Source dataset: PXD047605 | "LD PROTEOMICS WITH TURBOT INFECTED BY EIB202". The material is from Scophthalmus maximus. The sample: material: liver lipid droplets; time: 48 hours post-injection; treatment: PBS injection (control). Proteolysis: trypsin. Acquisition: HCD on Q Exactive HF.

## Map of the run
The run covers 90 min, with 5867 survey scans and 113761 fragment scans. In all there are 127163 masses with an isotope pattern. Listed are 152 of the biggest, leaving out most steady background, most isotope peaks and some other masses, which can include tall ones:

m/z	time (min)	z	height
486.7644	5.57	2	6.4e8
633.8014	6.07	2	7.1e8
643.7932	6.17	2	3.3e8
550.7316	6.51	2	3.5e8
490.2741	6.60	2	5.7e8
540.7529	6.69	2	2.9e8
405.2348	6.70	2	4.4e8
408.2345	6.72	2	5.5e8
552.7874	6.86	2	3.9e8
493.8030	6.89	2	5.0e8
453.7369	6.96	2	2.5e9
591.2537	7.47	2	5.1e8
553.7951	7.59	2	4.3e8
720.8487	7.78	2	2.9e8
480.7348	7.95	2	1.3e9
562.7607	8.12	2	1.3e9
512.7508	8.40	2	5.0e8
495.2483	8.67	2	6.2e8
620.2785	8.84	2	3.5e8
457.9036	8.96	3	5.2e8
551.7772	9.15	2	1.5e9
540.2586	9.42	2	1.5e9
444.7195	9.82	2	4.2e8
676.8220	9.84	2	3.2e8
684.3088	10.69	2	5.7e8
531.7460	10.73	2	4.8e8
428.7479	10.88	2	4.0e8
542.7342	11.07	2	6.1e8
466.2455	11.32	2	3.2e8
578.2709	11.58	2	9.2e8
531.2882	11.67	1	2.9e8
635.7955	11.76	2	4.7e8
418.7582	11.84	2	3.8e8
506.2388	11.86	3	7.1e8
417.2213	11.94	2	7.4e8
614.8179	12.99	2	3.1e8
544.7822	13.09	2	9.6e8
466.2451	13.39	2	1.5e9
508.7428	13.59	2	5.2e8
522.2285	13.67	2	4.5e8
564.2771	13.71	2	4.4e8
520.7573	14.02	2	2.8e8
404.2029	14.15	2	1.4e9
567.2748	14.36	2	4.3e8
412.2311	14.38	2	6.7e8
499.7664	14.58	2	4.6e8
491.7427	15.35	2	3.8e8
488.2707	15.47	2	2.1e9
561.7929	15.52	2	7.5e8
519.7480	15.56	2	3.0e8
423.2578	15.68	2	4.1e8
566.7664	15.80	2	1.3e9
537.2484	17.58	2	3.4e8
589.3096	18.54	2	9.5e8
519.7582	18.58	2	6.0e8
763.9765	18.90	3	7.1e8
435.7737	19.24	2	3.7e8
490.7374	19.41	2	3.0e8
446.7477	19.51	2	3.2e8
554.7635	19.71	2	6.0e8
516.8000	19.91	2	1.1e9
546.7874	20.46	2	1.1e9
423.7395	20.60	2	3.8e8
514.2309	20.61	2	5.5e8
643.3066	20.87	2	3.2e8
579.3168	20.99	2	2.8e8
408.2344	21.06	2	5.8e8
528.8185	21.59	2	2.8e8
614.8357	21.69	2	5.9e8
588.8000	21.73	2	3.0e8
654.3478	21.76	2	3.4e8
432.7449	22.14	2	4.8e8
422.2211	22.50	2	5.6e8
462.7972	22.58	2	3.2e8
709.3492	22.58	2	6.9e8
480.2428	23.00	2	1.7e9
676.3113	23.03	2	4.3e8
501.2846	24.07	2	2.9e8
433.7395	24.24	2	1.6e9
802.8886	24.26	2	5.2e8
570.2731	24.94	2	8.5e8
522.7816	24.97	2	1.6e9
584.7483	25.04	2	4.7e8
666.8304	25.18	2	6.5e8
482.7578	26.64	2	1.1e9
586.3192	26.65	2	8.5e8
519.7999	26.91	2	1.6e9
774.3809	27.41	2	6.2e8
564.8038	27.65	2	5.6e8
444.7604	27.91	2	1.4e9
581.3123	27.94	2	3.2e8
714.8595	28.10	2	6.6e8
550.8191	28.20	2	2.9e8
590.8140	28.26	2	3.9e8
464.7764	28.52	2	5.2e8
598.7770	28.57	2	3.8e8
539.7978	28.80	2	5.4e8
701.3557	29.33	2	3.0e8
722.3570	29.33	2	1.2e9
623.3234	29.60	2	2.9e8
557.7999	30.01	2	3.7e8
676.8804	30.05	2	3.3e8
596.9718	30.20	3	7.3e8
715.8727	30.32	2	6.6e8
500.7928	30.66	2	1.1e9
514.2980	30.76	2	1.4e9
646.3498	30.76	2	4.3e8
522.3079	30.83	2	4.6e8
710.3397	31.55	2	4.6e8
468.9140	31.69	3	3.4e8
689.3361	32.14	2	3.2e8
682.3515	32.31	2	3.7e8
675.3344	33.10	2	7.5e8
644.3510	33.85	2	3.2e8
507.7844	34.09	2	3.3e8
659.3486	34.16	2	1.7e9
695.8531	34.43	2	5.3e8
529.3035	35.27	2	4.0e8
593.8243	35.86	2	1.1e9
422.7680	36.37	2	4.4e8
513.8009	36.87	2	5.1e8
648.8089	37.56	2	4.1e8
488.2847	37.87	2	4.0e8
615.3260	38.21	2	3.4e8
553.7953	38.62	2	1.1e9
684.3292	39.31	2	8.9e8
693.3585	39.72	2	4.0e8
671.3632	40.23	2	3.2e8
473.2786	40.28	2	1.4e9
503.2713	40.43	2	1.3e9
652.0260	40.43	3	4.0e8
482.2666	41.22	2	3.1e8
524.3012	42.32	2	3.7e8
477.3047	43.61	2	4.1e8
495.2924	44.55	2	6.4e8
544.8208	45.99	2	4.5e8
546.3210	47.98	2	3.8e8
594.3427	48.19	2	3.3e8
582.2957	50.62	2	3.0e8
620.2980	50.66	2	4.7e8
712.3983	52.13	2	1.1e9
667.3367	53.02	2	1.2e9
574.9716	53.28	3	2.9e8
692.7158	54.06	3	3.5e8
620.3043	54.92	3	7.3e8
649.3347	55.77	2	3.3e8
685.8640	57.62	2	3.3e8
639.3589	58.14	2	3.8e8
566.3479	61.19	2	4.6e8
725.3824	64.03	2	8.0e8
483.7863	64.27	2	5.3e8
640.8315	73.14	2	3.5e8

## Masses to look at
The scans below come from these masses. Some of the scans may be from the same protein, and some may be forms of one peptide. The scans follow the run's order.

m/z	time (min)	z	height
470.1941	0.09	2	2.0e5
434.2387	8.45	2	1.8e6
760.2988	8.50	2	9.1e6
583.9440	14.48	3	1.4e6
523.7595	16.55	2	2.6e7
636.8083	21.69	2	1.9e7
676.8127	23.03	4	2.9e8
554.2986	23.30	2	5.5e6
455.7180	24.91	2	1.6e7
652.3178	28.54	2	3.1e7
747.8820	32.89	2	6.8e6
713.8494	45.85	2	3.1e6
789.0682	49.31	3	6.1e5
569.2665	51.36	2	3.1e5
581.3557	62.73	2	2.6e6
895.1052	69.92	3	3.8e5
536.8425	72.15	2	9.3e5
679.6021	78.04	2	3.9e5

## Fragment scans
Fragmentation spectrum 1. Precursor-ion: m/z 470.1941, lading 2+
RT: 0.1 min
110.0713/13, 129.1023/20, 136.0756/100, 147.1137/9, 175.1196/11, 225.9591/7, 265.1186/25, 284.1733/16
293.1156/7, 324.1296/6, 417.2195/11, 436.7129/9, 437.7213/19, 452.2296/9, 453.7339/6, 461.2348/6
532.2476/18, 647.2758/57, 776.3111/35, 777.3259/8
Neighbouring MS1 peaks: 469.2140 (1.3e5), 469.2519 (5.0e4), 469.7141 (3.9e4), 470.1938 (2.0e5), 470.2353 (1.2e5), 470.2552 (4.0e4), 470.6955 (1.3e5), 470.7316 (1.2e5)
Sequence: YEDDNQR
Chance of being right: 0.99
From: Sodium/potassium-transporting ATPase subunit beta (SMAX5B_000908, A0A2U9AW60)
Matched peaks: immonium Y (136.0756), y1 (175.1196), a2 (265.1186), b2 (293.1156), y3 (417.2195), y4 (532.2476), y5 (647.2758), y6 (776.3111)

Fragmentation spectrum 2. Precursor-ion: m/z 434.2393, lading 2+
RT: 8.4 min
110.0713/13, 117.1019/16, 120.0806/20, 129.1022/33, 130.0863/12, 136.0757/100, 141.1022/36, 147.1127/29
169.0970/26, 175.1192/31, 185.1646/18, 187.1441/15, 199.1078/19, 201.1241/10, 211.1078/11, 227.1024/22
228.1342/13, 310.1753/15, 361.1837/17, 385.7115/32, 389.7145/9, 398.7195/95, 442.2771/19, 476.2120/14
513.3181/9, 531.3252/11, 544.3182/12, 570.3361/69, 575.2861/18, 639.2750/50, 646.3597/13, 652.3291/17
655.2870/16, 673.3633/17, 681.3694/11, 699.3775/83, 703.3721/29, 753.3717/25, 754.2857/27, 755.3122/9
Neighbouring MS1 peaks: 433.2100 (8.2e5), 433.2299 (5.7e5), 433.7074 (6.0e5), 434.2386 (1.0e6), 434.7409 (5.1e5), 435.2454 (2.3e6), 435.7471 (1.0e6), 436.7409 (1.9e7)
Sequence: APEGAGPLR
Chance of being right: 0.99
From: Putative ralBP1-associated Eps domain-containing protein 1-like (reps1, A0A2U9CW40)
Matched peaks: a2 (141.1022), b2 (169.0970), y1 (175.1192), y8-H2O²⁺ (389.7145), y8²⁺ (398.7195), y4 (442.2771), y5 (513.3181), y6 (570.3361), y7-H2O (681.3694), y7 (699.3775)

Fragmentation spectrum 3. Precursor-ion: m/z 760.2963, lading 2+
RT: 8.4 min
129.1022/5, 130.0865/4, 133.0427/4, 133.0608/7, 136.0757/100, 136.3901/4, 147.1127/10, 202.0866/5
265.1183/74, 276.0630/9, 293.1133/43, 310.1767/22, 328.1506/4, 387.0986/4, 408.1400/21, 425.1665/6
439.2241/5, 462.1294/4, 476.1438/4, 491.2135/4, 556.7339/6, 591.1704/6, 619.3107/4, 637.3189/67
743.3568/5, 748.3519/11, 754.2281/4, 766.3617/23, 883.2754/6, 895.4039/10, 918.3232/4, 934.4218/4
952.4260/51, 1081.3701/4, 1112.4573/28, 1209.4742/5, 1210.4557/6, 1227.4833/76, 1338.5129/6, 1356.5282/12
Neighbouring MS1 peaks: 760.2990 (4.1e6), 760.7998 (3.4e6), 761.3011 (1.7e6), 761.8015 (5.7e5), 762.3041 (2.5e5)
Sequence: YEDC(cam)GEEPTEYK
Chance of being right: 0.99
From: Sodium/potassium-transporting ATPase subunit beta (SMAX5B_000908, A0A2U9AW60)
Matched peaks: y1-H2O (129.1022), y1-NH3 (130.0865), immonium C(cam) (133.0427), immonium Y (136.0757), y1 (147.1127), a2 (265.1183), internal DC(cam) (276.0630), b2 (293.1133), y2 (310.1767), internal EPT (328.1506), b3 (408.1400), internal EDC(cam)G (462.1294), internal C(cam)GEE (476.1438), internal PTEY (491.2135), y9²⁺ (556.7339), y5-H2O (619.3107), y5 (637.3189), y6-H2O (748.3519), b6 (754.2281), y6 (766.3617), b7 (883.2754), y7 (895.4039), y8-H2O (934.4218), y8 (952.4260), b9 (1081.3701), y9 (1112.4573), y10-H2O (1209.4742), y10-NH3 (1210.4557), y10 (1227.4833), y11-H2O (1338.5129), y11 (1356.5282)

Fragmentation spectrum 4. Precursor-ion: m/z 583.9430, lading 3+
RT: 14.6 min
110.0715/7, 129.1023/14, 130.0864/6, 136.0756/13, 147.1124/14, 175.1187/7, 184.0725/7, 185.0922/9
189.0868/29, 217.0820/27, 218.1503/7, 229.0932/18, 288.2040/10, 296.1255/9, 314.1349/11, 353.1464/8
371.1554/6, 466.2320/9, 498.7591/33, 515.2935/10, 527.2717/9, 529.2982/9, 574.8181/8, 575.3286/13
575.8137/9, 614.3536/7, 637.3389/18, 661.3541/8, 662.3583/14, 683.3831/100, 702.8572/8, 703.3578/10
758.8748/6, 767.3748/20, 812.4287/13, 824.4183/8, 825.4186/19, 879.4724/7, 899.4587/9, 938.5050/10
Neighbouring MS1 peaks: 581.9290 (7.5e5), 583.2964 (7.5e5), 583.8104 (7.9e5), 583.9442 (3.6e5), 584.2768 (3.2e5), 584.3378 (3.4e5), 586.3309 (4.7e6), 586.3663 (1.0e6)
Sequence: SEEMSESLDKPAVEAK
Chance of being right: 0.90
From: Uncharacterized protein (F2P81_007102, A0A6A4TDF0)
Matched peaks: y1-H2O (129.1023), y1-NH3 (130.0864), y1 (147.1124), a2 (189.0868), b2 (217.0820), y2 (218.1503), y10²⁺ (529.2982), y6 (614.3536), y12²⁺ (637.3389), y13²⁺ (702.8572), y13²⁺ isotope (703.3578), y14-NH3²⁺ (758.8748), y14²⁺ (767.3748)
Probably co-isolated: LGPSEPAPVSGR (2+), giving y1 (175.1187), y5 (515.2935), y7 (683.3831), y8 (812.4287), y9 (899.4587)

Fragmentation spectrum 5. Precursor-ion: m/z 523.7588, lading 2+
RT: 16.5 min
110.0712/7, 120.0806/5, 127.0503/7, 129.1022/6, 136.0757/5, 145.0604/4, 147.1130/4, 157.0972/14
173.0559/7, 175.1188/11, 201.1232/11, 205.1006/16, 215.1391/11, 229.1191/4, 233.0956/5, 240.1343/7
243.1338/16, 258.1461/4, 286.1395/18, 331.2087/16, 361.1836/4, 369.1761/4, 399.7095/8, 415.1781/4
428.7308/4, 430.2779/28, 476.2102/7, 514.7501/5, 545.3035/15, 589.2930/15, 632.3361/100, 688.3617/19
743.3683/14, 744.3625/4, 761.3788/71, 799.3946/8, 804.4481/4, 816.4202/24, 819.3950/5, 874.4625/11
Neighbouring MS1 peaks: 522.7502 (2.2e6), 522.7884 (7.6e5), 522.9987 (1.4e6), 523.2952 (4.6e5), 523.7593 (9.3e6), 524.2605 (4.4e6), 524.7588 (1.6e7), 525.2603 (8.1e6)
Sequence: GDLESDVGVR
Chance of being right: 0.99
From: Sodium/potassium-transporting ATPase subunit beta (SMAX5B_000908, A0A2U9AW60)
Matched peaks: internal VG-CO (129.1022), a2 (145.0604), internal VG (157.0972), b2 (173.0559), y1 (175.1188), internal DL-CO (201.1232), internal LE-CO (215.1391), internal DL (229.1191), internal LE (243.1338), a3 (258.1461), b3 (286.1395), y3 (331.2087), b4 (415.1781), y8-H2O²⁺ (428.7308), y4 (430.2779), precursor-H2O²⁺ (514.7501), y5 (545.3035), y6 (632.3361), y7-H2O (743.3683), y7 (761.3788), y8 (874.4625)
Probably co-isolated: TMQVLDEGR (2+), giving b2 (233.0956), y3 (361.1836), y4 (476.2102), y5 (589.2930), y6 (688.3617), y7 (816.4202)

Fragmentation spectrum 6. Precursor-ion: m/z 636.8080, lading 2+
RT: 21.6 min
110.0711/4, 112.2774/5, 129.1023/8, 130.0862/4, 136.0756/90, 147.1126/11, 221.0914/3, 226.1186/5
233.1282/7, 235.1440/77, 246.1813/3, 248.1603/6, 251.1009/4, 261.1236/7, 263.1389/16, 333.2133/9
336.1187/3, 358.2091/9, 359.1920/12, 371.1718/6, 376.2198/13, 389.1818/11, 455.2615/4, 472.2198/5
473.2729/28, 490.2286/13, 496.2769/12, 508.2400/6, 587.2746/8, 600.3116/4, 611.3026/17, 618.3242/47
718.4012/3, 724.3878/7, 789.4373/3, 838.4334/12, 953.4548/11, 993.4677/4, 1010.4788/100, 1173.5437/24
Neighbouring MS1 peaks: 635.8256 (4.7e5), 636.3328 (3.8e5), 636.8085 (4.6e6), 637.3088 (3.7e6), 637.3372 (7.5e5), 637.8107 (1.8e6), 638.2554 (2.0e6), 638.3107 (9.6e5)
Sequence: VYGDNIDYSVK
Chance of being right: 0.99
From: Sodium/potassium-transporting ATPase subunit beta (SMAX5B_000908, A0A2U9AW60)
Matched peaks: y1-H2O (129.1023), y1-NH3 (130.0862), immonium Y (136.0756), y1 (147.1126), internal YG (221.0914), a2 (235.1440), y2 (246.1813), internal YS (251.1009), b2 (263.1389), y3 (333.2133), internal YGD (336.1187), y4 (496.2769), y10²⁺ (587.2746), y5 (611.3026), y6 (724.3878), y7 (838.4334), y8 (953.4548), y9 (1010.4788), y10 (1173.5437)

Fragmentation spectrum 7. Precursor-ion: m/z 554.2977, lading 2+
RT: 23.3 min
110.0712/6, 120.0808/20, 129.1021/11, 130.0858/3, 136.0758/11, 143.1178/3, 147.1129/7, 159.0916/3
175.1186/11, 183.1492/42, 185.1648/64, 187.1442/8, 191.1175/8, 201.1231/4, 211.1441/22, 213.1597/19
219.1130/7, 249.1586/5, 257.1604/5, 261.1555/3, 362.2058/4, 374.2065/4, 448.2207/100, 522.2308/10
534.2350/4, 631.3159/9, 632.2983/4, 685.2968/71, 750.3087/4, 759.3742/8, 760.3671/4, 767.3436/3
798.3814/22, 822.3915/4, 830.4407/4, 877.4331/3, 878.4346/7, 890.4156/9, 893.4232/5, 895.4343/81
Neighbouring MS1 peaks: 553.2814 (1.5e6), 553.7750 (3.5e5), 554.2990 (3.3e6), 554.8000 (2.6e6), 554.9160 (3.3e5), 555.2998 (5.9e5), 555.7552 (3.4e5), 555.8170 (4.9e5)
Sequence: VIPIYC(cam)TNK
Chance of being right: 0.99
From: Sodium/potassium-transporting ATPase subunit beta (SMAX5B_000908, A0A2U9AW60)
Matched peaks: y1-H2O (129.1021), y1-NH3 (130.0858), immonium Y (136.0758), y1 (147.1129), internal IP-CO (183.1492), a2 (185.1648), internal IP (211.1441), b2 (213.1597), y2 (261.1555), y3 (362.2058), internal PIY (374.2065), y7²⁺ (448.2207), y4 (522.2308), internal PIYC(cam) (534.2350), y5 (685.2968), y6 (798.3814), y7 (895.4343)

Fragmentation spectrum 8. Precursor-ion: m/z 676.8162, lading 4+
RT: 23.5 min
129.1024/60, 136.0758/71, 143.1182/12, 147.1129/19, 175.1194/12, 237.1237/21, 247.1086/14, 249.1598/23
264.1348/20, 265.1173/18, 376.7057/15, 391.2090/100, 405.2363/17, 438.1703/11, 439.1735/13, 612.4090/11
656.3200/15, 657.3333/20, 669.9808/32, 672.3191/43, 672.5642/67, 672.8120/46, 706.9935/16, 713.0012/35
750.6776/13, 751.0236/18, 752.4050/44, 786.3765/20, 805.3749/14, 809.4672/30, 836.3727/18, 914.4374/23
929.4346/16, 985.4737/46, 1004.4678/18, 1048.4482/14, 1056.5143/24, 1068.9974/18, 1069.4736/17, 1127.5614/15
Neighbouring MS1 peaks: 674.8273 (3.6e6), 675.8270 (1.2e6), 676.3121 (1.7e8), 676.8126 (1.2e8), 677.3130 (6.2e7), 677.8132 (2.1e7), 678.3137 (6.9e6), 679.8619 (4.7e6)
Sequence: no confident match

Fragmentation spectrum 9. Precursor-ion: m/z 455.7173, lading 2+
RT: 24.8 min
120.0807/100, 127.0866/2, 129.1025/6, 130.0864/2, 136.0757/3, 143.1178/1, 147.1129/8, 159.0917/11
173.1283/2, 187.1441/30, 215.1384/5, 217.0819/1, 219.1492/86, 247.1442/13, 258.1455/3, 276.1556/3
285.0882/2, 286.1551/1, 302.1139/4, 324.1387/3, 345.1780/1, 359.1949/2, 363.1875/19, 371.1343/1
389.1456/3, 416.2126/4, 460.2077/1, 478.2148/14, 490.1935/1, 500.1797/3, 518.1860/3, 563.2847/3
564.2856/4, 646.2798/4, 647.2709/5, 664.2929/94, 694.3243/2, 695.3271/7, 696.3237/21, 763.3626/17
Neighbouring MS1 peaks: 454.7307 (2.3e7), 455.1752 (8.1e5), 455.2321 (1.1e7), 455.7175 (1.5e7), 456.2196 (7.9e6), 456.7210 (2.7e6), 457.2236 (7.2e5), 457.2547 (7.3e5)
Sequence: FVWDSEK
Chance of being right: 0.99
From: Sodium/potassium-transporting ATPase subunit beta (SMAX5B_000908, A0A2U9AW60)
Matched peaks: immonium F (120.0807), y1-H2O (129.1025), y1-NH3 (130.0864), y1 (147.1129), immonium W (159.0917), internal SE (217.0819), a2 (219.1492), b2 (247.1442), y2-H2O (258.1455), y2 (276.1556), internal VW (286.1551), internal WD (302.1139), y5-NH3²⁺ (324.1387), y3-H2O (345.1780), y3 (363.1875), internal WDS-H2O (371.1343), internal WDS (389.1456), y4-H2O (460.2077), y4 (478.2148), internal WDSE (518.1860), y5-H2O (646.2798), y5-NH3 (647.2709), y5 (664.2929), y6 (763.3626)

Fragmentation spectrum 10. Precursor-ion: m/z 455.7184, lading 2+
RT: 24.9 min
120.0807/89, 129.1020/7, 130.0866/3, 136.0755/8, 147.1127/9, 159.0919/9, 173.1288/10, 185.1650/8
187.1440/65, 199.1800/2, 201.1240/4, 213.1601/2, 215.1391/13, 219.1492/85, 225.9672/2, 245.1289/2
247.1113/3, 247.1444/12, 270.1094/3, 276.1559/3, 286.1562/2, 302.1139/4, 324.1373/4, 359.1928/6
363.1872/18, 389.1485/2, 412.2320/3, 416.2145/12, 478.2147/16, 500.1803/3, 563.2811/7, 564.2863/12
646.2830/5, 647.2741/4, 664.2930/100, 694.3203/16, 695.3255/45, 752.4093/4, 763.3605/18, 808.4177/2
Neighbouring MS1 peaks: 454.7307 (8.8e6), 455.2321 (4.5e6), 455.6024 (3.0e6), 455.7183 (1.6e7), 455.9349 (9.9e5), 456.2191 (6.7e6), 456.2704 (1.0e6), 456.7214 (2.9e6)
Same precursor as scan 9 and at about the same time. Shared peaks include that scan's b2, y1, y2, y3, y4, y5 and y6.
Sequence: FVWDSEK
Chance of being right: 0.99
From: Sodium/potassium-transporting ATPase subunit beta (SMAX5B_000908, A0A2U9AW60)
Matched peaks: immonium F (120.0807), y1-H2O (129.1020), y1-NH3 (130.0866), y1 (147.1127), immonium W (159.0919), a2 (219.1492), b2 (247.1444), y2 (276.1559), internal VW (286.1562), internal WD (302.1139), y5-NH3²⁺ (324.1373), y3 (363.1872), internal WDS (389.1485), y4 (478.2147), y5-H2O (646.2830), y5 (664.2930), y6 (763.3605)

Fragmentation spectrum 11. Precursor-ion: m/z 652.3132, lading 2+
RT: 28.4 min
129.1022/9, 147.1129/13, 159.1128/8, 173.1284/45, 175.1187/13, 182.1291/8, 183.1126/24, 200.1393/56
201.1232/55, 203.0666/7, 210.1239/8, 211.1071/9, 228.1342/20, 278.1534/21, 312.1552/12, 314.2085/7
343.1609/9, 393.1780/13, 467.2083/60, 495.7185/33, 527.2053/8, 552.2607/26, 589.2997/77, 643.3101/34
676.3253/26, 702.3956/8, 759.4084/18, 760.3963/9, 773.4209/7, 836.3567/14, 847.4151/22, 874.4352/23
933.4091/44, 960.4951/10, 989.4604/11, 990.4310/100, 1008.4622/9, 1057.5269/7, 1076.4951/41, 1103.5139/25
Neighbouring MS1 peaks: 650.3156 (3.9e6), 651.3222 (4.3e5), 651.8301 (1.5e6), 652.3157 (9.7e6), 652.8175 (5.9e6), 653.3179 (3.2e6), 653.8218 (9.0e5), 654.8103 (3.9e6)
Sequence: SLLGPC(cam)SGIEDR
Chance of being right: 0.90
From: Sodium/potassium-transporting ATPase subunit beta (SMAX5B_000908, A0A2U9AW60)
Matched peaks: a2 (173.1284), y1 (175.1187), b2-H2O (183.1126), b2 (201.1232), b3 (314.2085), y8²⁺ (467.2083), y9²⁺ (495.7185), y10²⁺ (552.2607), y5 (589.2997), precursor-H2O²⁺ (643.3101), y6 (676.3253), y7 (836.3567), y8 (933.4091), y9 (990.4310), y10 (1103.5139)

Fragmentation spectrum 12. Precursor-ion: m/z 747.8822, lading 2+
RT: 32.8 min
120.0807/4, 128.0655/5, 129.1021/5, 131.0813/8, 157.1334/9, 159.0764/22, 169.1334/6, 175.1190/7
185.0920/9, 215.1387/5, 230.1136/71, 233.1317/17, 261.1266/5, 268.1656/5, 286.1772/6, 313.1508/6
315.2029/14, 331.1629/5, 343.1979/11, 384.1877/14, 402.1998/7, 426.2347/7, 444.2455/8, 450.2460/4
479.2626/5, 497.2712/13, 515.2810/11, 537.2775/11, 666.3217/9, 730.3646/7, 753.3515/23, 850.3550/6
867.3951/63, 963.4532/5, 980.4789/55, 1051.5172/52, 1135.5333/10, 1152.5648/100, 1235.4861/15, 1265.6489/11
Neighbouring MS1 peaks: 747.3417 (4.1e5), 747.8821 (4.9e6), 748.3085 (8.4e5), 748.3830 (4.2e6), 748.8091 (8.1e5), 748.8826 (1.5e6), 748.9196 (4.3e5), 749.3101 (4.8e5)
Sequence: SAAITALNSESGFAR
Chance of being right: 0.99
From: Citrate synthase (F2P81_011176, A0A6A4SXU8)
Matched peaks: immonium F (120.0807), a2 (131.0813), b2 (159.0764), y1 (175.1190), internal IT (215.1387), b3 (230.1136), internal AIT-H2O (268.1656), internal AIT (286.1772), a4 (315.2029), b4 (343.1979), b5-H2O (426.2347), b5 (444.2455), y4 (450.2460), b6-H2O (497.2712), b6 (515.2810), y5 (537.2775), y6 (666.3217), y7 (753.3515), y8 (867.3951), y9-NH3 (963.4532), y9 (980.4789), y10 (1051.5172), y11-NH3 (1135.5333), y11 (1152.5648), y12 (1265.6489)

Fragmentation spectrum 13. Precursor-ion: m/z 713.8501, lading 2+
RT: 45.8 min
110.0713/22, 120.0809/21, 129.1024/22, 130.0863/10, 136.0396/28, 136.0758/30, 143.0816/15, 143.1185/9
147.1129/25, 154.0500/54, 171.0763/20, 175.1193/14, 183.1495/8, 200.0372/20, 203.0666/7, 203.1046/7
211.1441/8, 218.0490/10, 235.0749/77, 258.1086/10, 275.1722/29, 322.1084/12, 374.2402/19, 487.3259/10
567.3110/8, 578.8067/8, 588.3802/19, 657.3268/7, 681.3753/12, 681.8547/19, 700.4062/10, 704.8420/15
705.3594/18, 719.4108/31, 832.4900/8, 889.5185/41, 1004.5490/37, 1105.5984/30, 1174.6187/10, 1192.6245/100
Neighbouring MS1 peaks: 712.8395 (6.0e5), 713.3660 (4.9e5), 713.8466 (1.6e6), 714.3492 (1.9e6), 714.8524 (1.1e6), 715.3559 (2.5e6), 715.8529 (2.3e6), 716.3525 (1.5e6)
Sequence: SM(ox)STDGLMTLVGAK
Chance of being right: 0.99
From: Citrate synthase (F2P81_011176, A0A6A4SXU8)
Matched peaks: y1-H2O (129.1024), y1-NH3 (130.0863), y1 (147.1129), b2-CH4SO (171.0763), b2 (235.0749), b3-CH4SO (258.1086), y3 (275.1722), b3 (322.1084), y4 (374.2402), y5 (487.3259), y6 (588.3802), precursor-CH4SO²⁺ (681.8547), precursor-H2O²⁺ (704.8420), y7 (719.4108), y8 (832.4900), y9 (889.5185), y10 (1004.5490), y11 (1105.5984), y12-H2O (1174.6187), y12 (1192.6245)

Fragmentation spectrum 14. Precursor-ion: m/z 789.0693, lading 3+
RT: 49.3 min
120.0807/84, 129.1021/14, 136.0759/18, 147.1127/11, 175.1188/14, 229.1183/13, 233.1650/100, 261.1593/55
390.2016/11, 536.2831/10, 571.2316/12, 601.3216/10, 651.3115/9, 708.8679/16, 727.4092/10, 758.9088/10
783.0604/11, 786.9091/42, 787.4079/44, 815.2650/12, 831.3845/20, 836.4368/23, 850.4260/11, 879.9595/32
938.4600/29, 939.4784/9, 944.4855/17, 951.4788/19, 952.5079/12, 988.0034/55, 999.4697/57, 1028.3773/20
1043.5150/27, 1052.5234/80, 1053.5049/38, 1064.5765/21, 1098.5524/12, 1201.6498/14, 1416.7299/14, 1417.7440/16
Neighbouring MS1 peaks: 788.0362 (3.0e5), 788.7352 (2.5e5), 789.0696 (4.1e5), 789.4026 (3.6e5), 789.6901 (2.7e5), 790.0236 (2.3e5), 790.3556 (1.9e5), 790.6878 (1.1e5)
Sequence: FLESESVGVSQHLTNTVFVDR selected as M+1
Chance of being right: 0.99
From: Serine and arginine rich splicing factor 11 (SRSF11, A0A8D3CLZ2)
Matched peaks: immonium F (120.0807), y1 (175.1188), a2 (233.1650), b2 (261.1593), b3 (390.2016), y4 (536.2831), y10²⁺ (601.3216), y12²⁺ (708.8679), precursor-NH3³⁺ (783.0604), y14²⁺ (786.9091), y14²⁺ isotope (787.4079), b8-H2O (831.3845), y15²⁺ (836.4368), y7 (850.4260), y16²⁺ (879.9595), y17²⁺ (944.4855), y8 (951.4788), y18²⁺ (988.0034), y19-H2O²⁺ (1043.5150), y19²⁺ (1052.5234), y9 (1064.5765), y10 (1201.6498), y12 (1416.7299), y12 isotope (1417.7440)

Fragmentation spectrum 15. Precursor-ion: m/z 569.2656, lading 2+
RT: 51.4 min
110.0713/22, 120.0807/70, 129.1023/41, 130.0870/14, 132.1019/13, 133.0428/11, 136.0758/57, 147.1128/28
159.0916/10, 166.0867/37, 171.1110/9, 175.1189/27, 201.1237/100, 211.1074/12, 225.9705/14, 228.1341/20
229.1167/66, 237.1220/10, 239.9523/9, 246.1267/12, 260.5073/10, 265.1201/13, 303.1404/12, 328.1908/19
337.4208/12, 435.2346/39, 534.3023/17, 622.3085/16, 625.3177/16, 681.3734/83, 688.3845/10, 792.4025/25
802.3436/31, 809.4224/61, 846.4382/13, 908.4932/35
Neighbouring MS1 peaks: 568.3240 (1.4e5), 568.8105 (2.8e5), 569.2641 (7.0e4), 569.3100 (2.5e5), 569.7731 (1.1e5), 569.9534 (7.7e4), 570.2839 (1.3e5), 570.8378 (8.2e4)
Sequence: unassigned

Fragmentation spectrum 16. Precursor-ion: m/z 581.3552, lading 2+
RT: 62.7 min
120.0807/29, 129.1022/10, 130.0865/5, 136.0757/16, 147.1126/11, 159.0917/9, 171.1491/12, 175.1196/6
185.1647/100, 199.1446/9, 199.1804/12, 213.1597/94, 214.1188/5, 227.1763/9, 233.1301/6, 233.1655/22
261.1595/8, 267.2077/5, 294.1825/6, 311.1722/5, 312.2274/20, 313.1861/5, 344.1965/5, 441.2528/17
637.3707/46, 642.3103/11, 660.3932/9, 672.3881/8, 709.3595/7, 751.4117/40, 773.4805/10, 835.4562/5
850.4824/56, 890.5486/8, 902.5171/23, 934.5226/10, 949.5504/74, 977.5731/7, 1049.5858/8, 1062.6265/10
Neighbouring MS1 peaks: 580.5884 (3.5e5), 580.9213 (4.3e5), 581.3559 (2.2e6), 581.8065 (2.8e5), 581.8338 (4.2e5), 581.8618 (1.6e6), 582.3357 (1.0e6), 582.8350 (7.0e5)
Sequence: VLVVNPVFFK
Chance of being right: 0.99
From: CMP-N-acetylneuraminate-beta-galactosamide-alpha-2,3-sialyltransferase 2 (SMAX5B_002805, A0A2U9BF92)
Matched peaks: immonium F (120.0807), y1-H2O (129.1022), y1-NH3 (130.0865), y1 (147.1126), internal VV-CO (171.1491), a2 (185.1647), internal VV (199.1446), b2 (213.1597), internal VN (214.1188), y2 (294.1825), internal VNP (311.1722), b3 (312.2274), internal VVN (313.1861), internal PVF (344.1965), y3 (441.2528), y5 (637.3707), y6 (751.4117), y7 (850.4824), y8 (949.5504), y9 (1062.6265)

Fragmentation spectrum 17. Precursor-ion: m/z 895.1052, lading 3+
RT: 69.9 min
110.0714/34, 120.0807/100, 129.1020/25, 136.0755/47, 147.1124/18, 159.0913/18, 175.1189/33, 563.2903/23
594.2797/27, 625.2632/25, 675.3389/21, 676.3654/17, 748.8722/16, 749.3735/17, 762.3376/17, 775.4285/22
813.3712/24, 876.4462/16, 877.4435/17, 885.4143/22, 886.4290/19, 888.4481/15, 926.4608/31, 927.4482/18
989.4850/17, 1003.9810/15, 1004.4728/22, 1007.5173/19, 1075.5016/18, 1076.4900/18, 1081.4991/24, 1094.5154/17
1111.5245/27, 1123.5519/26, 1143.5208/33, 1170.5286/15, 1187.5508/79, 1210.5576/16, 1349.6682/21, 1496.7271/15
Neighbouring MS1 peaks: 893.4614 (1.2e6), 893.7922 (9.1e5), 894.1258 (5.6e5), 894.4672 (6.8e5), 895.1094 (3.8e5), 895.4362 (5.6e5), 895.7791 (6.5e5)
Sequence: AALPSHVVTMLDNFPTNLHPM(ox)SQF
Chance of being right: 0.85
From: Citrate synthase (F2P81_011176, A0A6A4SXU8)
Matched peaks: immonium H (110.0714), immonium F (120.0807), internal PTNLH (563.2903), y10²⁺ (594.2797), y5 (625.2632), b13²⁺ (675.3389), b7 (676.3654), b14²⁺ (748.8722), b14²⁺ isotope (749.3735), y6 (762.3376), b8 (775.4285), y17²⁺ (1004.4728), b10 (1007.5173), b21-NH3²⁺ (1143.5208), y10-NH3 (1170.5286), y10 (1187.5508), b13 (1349.6682), b14 (1496.7271)

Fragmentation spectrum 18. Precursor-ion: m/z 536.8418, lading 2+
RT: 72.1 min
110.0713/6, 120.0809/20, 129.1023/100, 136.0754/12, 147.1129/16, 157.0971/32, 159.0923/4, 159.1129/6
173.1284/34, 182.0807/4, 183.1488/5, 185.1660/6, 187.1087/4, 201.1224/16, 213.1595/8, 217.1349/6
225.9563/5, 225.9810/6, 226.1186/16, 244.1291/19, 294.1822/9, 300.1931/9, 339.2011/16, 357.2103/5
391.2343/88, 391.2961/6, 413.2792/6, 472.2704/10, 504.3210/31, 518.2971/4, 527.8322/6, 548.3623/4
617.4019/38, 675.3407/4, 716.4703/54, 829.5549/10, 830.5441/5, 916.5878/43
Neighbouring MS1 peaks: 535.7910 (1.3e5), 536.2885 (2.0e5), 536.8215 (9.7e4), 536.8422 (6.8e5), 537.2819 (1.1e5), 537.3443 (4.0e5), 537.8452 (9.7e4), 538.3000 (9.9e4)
Sequence: GVSLVLLPFK
Chance of being right: 0.99
From: CMP-N-acetylneuraminate-beta-galactosamide-alpha-2,3-sialyltransferase 2 (SMAX5B_002805, A0A2U9BF92)
Matched peaks: immonium F (120.0809), a2 (129.1023), y1 (147.1129), b2 (157.0971), internal VS-CO (159.1129), internal SL-CO (173.1284), internal LV-CO (185.1660), internal VS (187.1087), internal SL (201.1224), internal LV (213.1595), b3-H2O (226.1186), b3 (244.1291), y2 (294.1822), internal VSL (300.1931), b4-H2O (339.2011), b4 (357.2103), y3 (391.2343), internal SLVL (413.2792), y4 (504.3210), precursor-H2O²⁺ (527.8322), y5 (617.4019), y6 (716.4703), y7 (829.5549), y8 (916.5878)

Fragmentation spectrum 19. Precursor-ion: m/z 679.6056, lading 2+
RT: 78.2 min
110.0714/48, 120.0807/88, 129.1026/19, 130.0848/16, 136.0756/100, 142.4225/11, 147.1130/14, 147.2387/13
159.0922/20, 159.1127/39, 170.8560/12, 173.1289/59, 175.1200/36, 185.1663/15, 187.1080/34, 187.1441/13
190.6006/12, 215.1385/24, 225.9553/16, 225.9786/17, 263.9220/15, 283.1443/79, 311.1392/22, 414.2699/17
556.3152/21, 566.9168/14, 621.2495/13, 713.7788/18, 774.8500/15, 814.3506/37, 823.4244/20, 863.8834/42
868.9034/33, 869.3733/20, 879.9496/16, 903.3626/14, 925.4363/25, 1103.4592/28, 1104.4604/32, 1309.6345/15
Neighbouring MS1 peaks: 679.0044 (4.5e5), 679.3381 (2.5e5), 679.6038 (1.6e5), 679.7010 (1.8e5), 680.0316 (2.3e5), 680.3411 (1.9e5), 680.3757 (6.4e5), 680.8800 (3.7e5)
Sequence: not identified

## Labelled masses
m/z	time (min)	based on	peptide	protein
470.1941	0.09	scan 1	YEDDNQR	Sodium/potassium-transporting ATPase subunit beta (A0A2U9AW60)
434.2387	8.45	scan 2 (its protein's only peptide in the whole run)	APEGAGPLR	reps1 (rests on one peptide)
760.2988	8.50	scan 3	YEDC(cam)GEEPTEYK	Sodium/potassium-transporting ATPase subunit beta (A0A2U9AW60)
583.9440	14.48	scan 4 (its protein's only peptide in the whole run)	SEEMSESLDKPAVEAK	Uncharacterized protein (A0A6A4TDF0) (rests on one peptide)
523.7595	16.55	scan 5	GDLESDVGVR	Sodium/potassium-transporting ATPase subunit beta (A0A2U9AW60)
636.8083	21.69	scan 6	VYGDNIDYSVK	Sodium/potassium-transporting ATPase subunit beta (A0A2U9AW60)
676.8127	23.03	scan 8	unknown	-
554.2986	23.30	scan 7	VIPIYC(cam)TNK	Sodium/potassium-transporting ATPase subunit beta (A0A2U9AW60)
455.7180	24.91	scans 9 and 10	FVWDSEK	Sodium/potassium-transporting ATPase subunit beta (A0A2U9AW60)
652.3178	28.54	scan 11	SLLGPC(cam)SGIEDR	Sodium/potassium-transporting ATPase subunit beta (A0A2U9AW60)
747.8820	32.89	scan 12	SAAITALNSESGFAR	Citrate synthase (A0A6A4SXU8)
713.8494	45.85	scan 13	SM(ox)STDGLMTLVGAK	Citrate synthase (A0A6A4SXU8)
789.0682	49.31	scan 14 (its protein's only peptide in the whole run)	FLESESVGVSQHLTNTVFVDR selected as M+1	SRSF11 (rests on one peptide)
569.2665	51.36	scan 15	unknown	-
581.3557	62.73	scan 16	VLVVNPVFFK	CMP-N-acetylneuraminate-beta-galactosamide-alpha-2,3-sialyltransferase 2 (A0A2U9BF92)
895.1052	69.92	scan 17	AALPSHVVTMLDNFPTNLHPM(ox)SQF	Citrate synthase (A0A6A4SXU8)
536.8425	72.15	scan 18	GVSLVLLPFK	CMP-N-acetylneuraminate-beta-galactosamide-alpha-2,3-sialyltransferase 2 (A0A2U9BF92)
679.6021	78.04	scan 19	unknown	-

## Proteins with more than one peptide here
- Scans 1, 3, 5, 6, 7, 9, 10 and 11: 7 peptides of Sodium/potassium-transporting ATPase subunit beta (SMAX5B_000908, A0A2U9AW60). These scans cover residues 13-19, 110-116, 121-132, 135-144, 152-163, 207-215 and 275-285 of its 301 residues.
- Scans 12, 13 and 17: 3 peptides of Citrate synthase (F2P81_011176, A0A6A4SXU8). These scans cover residues 187-225 and 493-506 of its 508 residues.
- Scans 16 and 18: 2 peptides of CMP-N-acetylneuraminate-beta-galactosamide-alpha-2,3-sialyltransferase 2 (SMAX5B_002805, A0A2U9BF92). These scans cover residues 230-239 and 273-282 of its 405 residues.